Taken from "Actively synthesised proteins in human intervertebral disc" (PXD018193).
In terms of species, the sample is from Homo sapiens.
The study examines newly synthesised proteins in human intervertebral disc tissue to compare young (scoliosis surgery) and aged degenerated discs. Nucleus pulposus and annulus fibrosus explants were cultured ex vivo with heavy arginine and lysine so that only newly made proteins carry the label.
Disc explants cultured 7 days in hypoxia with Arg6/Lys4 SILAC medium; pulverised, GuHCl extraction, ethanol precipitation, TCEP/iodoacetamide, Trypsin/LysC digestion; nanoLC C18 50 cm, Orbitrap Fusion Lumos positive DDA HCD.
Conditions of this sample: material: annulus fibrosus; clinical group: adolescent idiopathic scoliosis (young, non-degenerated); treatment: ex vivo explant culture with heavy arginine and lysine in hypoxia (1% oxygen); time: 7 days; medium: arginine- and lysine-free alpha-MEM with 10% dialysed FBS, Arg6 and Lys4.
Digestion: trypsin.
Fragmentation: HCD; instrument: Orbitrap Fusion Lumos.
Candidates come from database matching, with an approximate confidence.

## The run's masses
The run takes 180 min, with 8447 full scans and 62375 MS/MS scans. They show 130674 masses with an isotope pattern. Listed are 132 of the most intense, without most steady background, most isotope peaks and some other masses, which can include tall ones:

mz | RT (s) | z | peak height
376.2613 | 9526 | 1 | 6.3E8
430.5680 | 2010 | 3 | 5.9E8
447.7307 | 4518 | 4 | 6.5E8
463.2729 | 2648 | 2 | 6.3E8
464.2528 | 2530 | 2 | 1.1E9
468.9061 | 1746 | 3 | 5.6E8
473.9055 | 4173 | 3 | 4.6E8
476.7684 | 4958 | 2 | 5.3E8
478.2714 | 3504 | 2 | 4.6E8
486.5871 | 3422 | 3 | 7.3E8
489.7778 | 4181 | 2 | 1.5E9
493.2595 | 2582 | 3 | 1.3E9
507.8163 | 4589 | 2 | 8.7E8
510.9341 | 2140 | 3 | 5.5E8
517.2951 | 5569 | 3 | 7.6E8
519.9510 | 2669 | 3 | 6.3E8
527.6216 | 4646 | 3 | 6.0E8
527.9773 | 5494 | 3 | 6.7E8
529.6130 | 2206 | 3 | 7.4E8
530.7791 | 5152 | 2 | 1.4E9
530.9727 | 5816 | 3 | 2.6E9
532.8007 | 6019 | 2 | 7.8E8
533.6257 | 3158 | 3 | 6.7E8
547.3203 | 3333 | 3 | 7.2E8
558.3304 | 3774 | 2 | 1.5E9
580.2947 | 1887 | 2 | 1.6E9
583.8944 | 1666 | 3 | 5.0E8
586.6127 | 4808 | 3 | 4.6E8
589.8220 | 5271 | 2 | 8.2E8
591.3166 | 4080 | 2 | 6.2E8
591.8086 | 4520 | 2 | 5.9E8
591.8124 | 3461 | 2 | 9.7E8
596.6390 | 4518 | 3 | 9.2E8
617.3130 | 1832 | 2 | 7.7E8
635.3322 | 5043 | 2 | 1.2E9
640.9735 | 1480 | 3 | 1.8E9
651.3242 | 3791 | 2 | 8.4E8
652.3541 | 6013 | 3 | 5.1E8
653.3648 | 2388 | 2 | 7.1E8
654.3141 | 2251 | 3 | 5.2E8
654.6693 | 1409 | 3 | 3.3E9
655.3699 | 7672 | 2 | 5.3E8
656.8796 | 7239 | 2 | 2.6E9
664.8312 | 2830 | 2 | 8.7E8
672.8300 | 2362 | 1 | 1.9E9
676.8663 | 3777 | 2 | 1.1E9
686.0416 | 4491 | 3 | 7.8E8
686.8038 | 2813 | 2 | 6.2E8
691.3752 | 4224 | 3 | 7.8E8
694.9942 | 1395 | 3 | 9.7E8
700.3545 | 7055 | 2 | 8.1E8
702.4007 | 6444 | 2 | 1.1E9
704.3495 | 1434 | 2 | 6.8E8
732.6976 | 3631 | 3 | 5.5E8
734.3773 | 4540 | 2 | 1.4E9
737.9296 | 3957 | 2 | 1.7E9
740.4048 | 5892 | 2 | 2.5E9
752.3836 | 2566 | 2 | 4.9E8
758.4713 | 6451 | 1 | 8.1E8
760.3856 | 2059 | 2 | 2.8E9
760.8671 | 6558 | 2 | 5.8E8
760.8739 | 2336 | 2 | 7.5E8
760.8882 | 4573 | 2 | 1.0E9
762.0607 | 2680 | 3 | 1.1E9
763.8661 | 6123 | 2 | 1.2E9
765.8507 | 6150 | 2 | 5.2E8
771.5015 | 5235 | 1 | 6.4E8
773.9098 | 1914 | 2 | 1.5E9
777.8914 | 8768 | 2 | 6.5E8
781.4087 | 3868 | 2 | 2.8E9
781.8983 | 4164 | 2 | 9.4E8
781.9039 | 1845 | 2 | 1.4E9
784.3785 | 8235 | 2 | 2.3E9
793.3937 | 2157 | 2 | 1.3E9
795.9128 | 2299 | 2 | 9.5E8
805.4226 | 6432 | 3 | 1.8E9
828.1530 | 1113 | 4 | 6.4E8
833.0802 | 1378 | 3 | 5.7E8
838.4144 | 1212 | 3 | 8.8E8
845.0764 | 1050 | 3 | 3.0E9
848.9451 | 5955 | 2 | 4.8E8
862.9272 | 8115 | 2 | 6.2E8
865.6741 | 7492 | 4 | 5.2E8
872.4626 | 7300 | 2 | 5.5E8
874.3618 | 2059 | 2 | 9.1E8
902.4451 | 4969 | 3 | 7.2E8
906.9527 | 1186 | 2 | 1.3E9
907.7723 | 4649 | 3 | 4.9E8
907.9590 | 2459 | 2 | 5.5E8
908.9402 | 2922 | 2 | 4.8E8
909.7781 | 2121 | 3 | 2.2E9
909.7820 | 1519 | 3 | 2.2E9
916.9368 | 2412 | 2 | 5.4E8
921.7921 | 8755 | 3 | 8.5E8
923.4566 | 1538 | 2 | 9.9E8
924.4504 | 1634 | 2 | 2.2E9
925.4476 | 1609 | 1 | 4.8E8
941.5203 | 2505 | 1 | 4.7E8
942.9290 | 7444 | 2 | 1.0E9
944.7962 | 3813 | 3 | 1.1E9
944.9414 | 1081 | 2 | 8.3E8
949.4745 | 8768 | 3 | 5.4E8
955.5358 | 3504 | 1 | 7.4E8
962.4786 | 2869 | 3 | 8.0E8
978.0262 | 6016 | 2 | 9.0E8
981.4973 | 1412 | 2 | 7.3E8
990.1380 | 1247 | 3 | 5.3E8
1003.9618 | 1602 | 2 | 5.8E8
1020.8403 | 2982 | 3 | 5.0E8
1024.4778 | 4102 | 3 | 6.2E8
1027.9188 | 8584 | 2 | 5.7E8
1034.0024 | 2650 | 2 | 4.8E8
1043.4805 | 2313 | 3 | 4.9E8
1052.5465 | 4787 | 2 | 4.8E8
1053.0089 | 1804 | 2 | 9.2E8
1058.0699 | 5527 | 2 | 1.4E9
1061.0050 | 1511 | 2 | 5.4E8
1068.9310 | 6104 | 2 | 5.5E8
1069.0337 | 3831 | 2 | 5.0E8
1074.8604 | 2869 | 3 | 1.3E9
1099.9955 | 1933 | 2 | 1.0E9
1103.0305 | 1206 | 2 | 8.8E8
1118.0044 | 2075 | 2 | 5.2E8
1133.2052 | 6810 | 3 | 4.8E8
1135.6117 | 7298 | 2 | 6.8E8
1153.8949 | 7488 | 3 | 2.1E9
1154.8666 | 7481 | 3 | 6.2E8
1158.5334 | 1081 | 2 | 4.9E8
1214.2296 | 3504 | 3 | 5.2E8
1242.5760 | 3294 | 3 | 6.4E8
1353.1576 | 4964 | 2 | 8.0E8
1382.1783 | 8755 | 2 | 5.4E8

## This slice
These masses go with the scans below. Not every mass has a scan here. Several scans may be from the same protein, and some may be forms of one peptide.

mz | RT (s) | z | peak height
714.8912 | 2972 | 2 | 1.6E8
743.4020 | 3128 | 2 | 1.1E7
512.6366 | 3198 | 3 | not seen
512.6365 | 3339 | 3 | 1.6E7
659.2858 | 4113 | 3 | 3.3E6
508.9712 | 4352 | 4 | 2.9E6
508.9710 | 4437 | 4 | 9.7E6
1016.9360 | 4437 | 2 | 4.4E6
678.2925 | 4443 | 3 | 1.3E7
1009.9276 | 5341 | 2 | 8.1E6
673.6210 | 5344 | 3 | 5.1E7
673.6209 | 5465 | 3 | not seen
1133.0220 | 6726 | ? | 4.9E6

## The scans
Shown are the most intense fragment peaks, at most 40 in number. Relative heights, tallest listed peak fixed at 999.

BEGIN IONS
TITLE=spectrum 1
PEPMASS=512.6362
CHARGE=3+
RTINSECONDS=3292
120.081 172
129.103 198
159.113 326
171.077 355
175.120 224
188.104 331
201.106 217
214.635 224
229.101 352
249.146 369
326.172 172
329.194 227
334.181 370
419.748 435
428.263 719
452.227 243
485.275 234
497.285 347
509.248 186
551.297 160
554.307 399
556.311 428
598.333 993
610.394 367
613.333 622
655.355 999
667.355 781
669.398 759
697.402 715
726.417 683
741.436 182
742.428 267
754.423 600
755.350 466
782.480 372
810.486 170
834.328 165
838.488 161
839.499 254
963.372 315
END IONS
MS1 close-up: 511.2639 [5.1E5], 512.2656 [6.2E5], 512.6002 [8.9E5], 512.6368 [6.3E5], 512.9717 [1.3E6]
Proposed peptides:
1) KGLE[Carbamidomethyl]QLLVGGSHLK (0.20)
2) [Carbamidomethyl]-KGLEQLLVGGSHLK (0.05)
3) KGLEQLLVGGSH[Carbamidomethyl]LK (0.05)
Localization is not certain.
Source protein: Collagen alpha-1(VI) chain (COL6A1, P12109), if the peptide is right
Assigned peaks, assuming the first:
598.333  y6+
697.402  y7+
726.417  b6+
613.333  b5+
839.499  b7+
485.275  b4+
129.103  y1-H2O+
810.486  y8+

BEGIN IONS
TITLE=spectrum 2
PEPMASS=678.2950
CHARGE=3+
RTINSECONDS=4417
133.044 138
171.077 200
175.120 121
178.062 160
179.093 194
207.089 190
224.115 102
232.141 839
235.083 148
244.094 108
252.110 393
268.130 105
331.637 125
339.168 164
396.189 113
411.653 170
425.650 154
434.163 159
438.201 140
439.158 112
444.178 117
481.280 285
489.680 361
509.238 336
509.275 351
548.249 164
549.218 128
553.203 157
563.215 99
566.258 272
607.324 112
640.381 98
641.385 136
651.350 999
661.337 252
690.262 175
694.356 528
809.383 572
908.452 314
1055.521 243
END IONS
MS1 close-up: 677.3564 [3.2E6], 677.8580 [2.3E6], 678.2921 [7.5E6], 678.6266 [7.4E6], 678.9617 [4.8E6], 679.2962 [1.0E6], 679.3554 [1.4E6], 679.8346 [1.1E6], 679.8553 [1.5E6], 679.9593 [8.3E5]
Proposed peptides:
1) [Carbamidomethyl]-GHGEDHC[Carbamidomethyl]QFVDSFLDGR (0.55)
2) GH[Carbamidomethyl]GEDHC[Carbamidomethyl]QFVDSFLDGR (0.20)
Localization is not certain.
Source protein: Target of Nesh-SH3 (ABI3BP, Q7Z7G0), if the peptide is right
Assigned peaks, assuming the first:
232.141  y2+
809.383  y7+
694.356  y6+
252.110  b2+
489.680  b8++
908.452  y8+
1055.521  y9+
690.262  b6+
339.168  y6-NH3++
553.203  b5+
425.650  b7++
133.044  imm C(cam)
175.120  y1+
396.189  y7-H2O++
607.324  y5+
439.158  int(HGED)
224.115  a2+
563.215  b9++

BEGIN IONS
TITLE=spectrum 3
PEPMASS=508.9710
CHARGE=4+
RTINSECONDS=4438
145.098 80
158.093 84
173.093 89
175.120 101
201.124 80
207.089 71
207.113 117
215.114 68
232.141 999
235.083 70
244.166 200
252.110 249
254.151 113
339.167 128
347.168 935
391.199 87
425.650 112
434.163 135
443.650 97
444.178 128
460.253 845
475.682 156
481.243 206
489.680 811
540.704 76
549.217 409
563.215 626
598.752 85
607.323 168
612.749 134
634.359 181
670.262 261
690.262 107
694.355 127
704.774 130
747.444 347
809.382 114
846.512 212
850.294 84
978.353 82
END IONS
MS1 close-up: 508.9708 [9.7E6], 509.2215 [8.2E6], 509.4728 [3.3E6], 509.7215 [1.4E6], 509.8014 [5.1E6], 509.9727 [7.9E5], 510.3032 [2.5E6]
Proposed peptides:
1) [Carbamidomethyl]-GHGEDHC[Carbamidomethyl]QFVDSFLDGR (0.50)
2) GH[Carbamidomethyl]GEDHC[Carbamidomethyl]QFVDSFLDGR (0.20)
Localization is not certain.
Source protein: Target of Nesh-SH3 (ABI3BP, Q7Z7G0), if the peptide is right
Assigned peaks, assuming the first:
232.141  y2+
347.168  y3+
460.253  y4+
489.680  b8++
563.215  b9++
670.262  b11++
252.110  b2+
607.323  y5+
612.749  b10++
704.774  b12-H2O++
339.167  y6-NH3++
694.355  y6+
809.382  y7+
425.650  b7++
690.262  b6+
175.120  y1+
158.093  y1-NH3+
850.294  b7+
978.353  b8+
215.114  y2-NH3+

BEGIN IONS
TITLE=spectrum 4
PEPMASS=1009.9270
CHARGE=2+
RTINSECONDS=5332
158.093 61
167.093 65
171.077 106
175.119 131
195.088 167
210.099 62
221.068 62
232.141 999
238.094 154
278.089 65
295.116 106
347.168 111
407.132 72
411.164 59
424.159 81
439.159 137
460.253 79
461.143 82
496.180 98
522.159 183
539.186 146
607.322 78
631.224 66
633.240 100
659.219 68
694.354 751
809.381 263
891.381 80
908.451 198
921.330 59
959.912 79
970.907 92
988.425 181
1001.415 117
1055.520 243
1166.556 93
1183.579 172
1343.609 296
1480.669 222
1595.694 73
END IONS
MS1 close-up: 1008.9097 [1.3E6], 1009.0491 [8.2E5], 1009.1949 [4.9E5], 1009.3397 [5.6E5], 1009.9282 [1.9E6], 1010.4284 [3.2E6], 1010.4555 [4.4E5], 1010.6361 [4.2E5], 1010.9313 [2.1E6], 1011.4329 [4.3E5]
Proposed peptides:
1) [Carbamyl]-GHGEDHC[Carbamidomethyl]QFVDSFLDGR (0.90)
Source protein: Target of Nesh-SH3 (ABI3BP, Q7Z7G0)
Assigned peaks:
232.141  y2+
694.354  y6+
1343.609  y11+
809.381  y7+
1055.520  y9+
1480.669  y12+
908.451  y8+
1183.579  y10+
195.088  int(HG)
238.094  b2+
539.186  b5+
439.159  int(HGED)
175.119  y1+
1001.415  prec-NH3++
347.168  y3+
295.116  b3+
1166.556  y10-NH3+
424.159  b4+
891.381  y15++
460.253  y4+
959.912  y16++
607.322  y5+
1595.694  y13+
167.093  int(HG-CO)
210.099  a2+
158.093  y1-NH3+

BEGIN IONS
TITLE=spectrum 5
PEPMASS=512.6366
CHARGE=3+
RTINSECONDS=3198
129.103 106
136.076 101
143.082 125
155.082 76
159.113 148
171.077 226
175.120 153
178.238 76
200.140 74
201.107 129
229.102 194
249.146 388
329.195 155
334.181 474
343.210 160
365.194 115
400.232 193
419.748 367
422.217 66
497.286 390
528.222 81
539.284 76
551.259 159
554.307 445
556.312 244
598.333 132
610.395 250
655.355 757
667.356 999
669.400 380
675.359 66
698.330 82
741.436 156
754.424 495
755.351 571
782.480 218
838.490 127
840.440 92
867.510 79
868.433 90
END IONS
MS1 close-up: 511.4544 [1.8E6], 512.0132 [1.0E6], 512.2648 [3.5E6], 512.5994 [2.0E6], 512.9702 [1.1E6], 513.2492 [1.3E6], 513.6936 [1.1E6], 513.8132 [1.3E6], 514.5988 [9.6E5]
Proposed peptides:
1) KGLEQLLVGGSH[Carbamidomethyl]LK (0.35)
Source protein: Collagen alpha-1(VI) chain (COL6A1, P12109), if the peptide is right
Assigned peaks:
655.355  y6+
754.424  y7+
669.400  b6+
556.312  b5+
782.480  b7+
598.333  y5+
129.103  y1-H2O+
867.510  y8+
539.284  b5-NH3+

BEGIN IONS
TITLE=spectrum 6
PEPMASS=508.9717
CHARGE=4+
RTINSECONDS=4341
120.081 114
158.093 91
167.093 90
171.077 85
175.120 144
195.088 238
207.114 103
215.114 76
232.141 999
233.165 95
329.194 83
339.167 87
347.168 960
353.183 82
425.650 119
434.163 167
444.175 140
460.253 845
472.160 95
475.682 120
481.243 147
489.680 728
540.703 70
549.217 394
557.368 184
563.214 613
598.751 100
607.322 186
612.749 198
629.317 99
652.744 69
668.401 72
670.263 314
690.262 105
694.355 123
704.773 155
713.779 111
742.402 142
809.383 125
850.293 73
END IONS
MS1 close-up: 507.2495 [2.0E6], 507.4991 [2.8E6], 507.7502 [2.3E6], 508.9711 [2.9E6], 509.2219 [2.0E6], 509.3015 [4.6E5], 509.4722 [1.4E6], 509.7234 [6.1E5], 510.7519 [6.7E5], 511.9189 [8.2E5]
Proposed peptides:
1) GHGEDH[Carbamidomethyl]C[Carbamidomethyl]QFVDSFLDGR (0.45)
2) [Carbamidomethyl]-GHGEDHC[Carbamidomethyl]QFVDSFLDGR (0.10)
3) GHGE[Carbamidomethyl]DHC[Carbamidomethyl]QFVDSFLDGR (0.10)
4) GHGED[Carbamidomethyl]HC[Carbamidomethyl]QFVDSFLDGR (0.05)
Localization is not certain.
Source protein: Target of Nesh-SH3 (ABI3BP, Q7Z7G0), if the peptide is right
Assigned peaks, assuming the first:
232.141  y2+
347.168  y3+
460.253  y4+
489.680  b8++
563.214  b9++
670.263  b11++
195.088  b2+
612.749  b10++
607.322  y5+
704.773  b12-H2O++
175.120  y1+
809.383  y7+
694.355  y6+
425.650  b7++
120.081  imm F
713.779  b12++
690.262  b6+
158.093  y1-NH3+
167.093  a2+
339.167  y6-NH3++
215.114  y2-NH3+
850.293  b7+

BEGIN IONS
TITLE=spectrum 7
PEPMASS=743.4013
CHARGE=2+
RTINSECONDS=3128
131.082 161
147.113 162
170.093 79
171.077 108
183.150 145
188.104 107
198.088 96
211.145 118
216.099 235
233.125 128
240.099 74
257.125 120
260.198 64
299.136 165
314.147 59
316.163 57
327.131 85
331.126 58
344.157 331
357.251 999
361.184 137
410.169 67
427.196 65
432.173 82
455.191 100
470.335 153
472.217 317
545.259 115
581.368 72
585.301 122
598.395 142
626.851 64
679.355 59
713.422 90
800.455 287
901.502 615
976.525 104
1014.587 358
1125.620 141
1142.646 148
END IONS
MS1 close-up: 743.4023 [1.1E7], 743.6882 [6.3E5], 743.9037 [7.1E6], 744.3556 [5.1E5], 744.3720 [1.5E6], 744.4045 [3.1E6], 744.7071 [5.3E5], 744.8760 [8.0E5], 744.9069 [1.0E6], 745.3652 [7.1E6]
Proposed peptides:
1) [Carbamidomethyl]-TGQQLTSDQLPIK (0.70)
Source protein: Target of Nesh-SH3 (ABI3BP, Q7Z7G0), if the peptide is right
Assigned peaks:
357.251  y3+
901.502  y8+
1014.587  y9+
344.157  b3+
472.217  b4+
800.455  y7+
216.099  b2+
147.113  y1+
131.082  a1+
470.335  y4+
1142.646  y10+
183.150  int(LP-CO)
598.395  y5+
1125.620  y10-NH3+
585.301  b5+
257.125  int(QQ)
211.145  int(LP)
188.104  a2+
455.191  b4-NH3+
198.088  b2-H2O+
713.422  y6+
327.131  b3-NH3+
432.173  int(TSDQ)
581.368  y5-NH3+
260.198  y2+
626.851  y11-H2O++
314.147  int(GQQ)
331.126  int(SDQ)
316.163  a3+

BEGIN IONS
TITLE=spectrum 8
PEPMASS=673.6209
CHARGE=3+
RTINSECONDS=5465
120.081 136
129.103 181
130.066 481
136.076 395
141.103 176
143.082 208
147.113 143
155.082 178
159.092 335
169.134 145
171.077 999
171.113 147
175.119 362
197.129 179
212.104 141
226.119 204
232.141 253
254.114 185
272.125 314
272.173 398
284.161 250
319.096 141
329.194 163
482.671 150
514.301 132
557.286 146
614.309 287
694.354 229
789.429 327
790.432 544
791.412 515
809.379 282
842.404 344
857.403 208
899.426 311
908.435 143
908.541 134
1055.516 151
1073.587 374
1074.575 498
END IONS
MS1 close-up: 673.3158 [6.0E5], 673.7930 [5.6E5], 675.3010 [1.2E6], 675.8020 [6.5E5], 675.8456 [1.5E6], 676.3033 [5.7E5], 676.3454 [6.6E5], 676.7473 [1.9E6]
Proposed peptides:
1) [Carbamyl]-GHGEDHC[Carbamidomethyl]QFVDSFLDGR (0.30)
Source protein: Target of Nesh-SH3 (ABI3BP, Q7Z7G0), if the peptide is right
Assigned peaks:
175.119  y1+
809.379  y7+
232.141  y2+
694.354  y6+
1055.516  y9+
482.671  b8++
120.081  imm F

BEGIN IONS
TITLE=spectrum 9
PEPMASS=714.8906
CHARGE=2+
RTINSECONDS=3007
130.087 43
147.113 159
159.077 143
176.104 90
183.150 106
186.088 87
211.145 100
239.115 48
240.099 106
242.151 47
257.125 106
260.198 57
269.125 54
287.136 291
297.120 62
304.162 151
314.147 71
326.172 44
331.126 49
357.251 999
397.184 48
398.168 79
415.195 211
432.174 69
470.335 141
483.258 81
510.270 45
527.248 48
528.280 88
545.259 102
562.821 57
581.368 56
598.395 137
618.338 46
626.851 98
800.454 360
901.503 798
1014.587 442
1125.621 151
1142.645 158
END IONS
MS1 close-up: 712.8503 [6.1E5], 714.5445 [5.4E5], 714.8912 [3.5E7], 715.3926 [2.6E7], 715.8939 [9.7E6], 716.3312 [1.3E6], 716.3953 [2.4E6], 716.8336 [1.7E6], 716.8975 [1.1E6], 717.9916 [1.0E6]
Proposed peptides:
1) TGQQLTSDQLPIK (0.99)
Source protein: Target of Nesh-SH3 (ABI3BP, Q7Z7G0)
Assigned peaks:
357.251  y3+
901.503  y8+
1014.587  y9+
800.454  y7+
287.136  b3+
415.195  b4+
147.113  y1+
1142.645  y10+
1125.621  y10-NH3+
159.077  b2+
470.335  y4+
598.395  y5+
183.150  int(LP-CO)
257.125  int(QQ)
211.145  int(LP)
626.851  y11-H2O++
528.280  b5+
186.088  int(GQ)
398.168  b4-NH3+
314.147  int(GQQ)
432.174  int(TSDQ)
260.198  y2+
562.821  y10-H2O++
581.368  y5-NH3+
269.125  b3-H2O+
331.126  int(SDQ)
397.184  b4-H2O+
242.151  int(QL)
510.270  b5-H2O+
130.087  y1-NH3+

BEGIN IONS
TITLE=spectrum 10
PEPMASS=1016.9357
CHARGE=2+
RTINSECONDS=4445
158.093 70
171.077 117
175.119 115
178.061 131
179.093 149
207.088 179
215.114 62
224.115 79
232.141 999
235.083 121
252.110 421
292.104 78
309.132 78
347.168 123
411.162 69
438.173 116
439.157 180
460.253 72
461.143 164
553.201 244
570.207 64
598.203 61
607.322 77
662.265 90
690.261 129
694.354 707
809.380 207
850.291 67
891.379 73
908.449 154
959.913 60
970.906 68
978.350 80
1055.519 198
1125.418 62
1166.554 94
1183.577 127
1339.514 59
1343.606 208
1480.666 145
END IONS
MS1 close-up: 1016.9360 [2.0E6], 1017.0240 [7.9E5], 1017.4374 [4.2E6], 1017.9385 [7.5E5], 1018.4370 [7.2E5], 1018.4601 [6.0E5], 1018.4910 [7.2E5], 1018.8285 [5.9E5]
Compared with scan 4, the neutral mass is about 14.02 Da heavier. Recurring here: scan 4's y7+, y8+, y9+, y10+, y11+, y12+, y15++ and y16++. Moved by the same mass: scan 4's b2+ to 252.110, b3+ to 309.132, b4+ to 438.173, b5+ to 553.201.
Proposed peptides:
1) [Carbamidomethyl]-GHGEDHC[Carbamidomethyl]QFVDSFLDGR (0.85)
Source protein: Target of Nesh-SH3 (ABI3BP, Q7Z7G0)
Assigned peaks:
232.141  y2+
694.354  y6+
252.110  b2+
553.201  b5+
1343.606  y11+
809.380  y7+
1055.519  y9+
439.157  int(HGED)
908.449  y8+
1480.666  y12+
690.261  b6+
1183.577  y10+
347.168  y3+
438.173  b4+
175.119  y1+
1166.554  y10-NH3+
662.265  a6+
978.350  b8+
224.115  a2+
309.132  b3+
607.322  y5+
891.379  y15++
460.253  y4+
158.093  y1-NH3+
850.291  b7+
215.114  y2-NH3+
1125.418  b9+
959.913  y16++
1339.514  b11+

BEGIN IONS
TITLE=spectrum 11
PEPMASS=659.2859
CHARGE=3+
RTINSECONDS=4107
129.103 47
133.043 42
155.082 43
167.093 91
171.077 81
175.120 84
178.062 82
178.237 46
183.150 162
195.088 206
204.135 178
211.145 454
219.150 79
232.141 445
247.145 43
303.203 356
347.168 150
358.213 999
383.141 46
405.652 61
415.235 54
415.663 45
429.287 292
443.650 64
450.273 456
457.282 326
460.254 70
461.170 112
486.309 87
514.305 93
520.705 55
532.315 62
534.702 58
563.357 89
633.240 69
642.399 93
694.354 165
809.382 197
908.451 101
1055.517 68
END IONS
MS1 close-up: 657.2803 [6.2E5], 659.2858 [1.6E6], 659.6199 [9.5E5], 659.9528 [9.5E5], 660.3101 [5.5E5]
Relative to scan 10, this peptide measures about 57.02 Da lighter. Recurring here: scan 10's y1+, y2+, y3+, y4+, y6+, y7+, y8+ and y9+. Shifted by that mass: scan 10's b2+ to 195.088, b6+ to 633.240.
Proposed peptides:
1) GHGEDHC[Carbamidomethyl]QFVDSFLDGR (0.99)
Source protein: Target of Nesh-SH3 (ABI3BP, Q7Z7G0)
Assigned peaks:
232.141  y2+
195.088  b2+
809.382  y7+
694.354  y6+
347.168  y3+
461.170  b8++
908.451  y8+
167.093  a2+
175.120  y1+
460.254  y4+
633.240  b6+
1055.517  y9+
534.702  b9++
133.043  imm C(cam)

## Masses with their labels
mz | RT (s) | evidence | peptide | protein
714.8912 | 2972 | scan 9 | TGQQLTSDQLPIK | ABI3BP
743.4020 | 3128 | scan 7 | [Carbamidomethyl]-TGQQLTSDQLPIK (uncertain) | ABI3BP, if the peptide is right
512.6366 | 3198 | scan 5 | KGLEQLLVGGSH[Carbamidomethyl]LK (only a guess) | COL6A1, if the peptide is right
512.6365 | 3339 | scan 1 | KGLE[Carbamidomethyl]QLLVGGSHLK (only a guess) | COL6A1, if the peptide is right
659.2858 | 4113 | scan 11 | GHGEDHC[Carbamidomethyl]QFVDSFLDGR | ABI3BP
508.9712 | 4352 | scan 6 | GHGEDH[Carbamidomethyl]C[Carbamidomethyl]QFVDSFLDGR (only a guess) | ABI3BP, if the peptide is right
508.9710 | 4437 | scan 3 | [Carbamidomethyl]-GHGEDHC[Carbamidomethyl]QFVDSFLDGR (uncertain) | ABI3BP, if the peptide is right
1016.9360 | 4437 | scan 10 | [Carbamidomethyl]-GHGEDHC[Carbamidomethyl]QFVDSFLDGR | ABI3BP
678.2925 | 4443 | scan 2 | [Carbamidomethyl]-GHGEDHC[Carbamidomethyl]QFVDSFLDGR (uncertain) | ABI3BP, if the peptide is right
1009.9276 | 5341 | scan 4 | [Carbamyl]-GHGEDHC[Carbamidomethyl]QFVDSFLDGR | ABI3BP
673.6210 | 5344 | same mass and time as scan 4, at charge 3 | [Carbamyl]-GHGEDHC[Carbamidomethyl]QFVDSFLDGR | ABI3BP
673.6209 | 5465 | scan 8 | [Carbamyl]-GHGEDHC[Carbamidomethyl]QFVDSFLDGR (only a guess) | ABI3BP, if the peptide is right
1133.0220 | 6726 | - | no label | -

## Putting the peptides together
- Scans 4, 9, 10 and 11: 2 peptides of Target of Nesh-SH3 (ABI3BP, Q7Z7G0). These scans cover residues 1000-1029 of its 1068 residues. Scans 2, 3, 6, 7 and 8 may belong here too.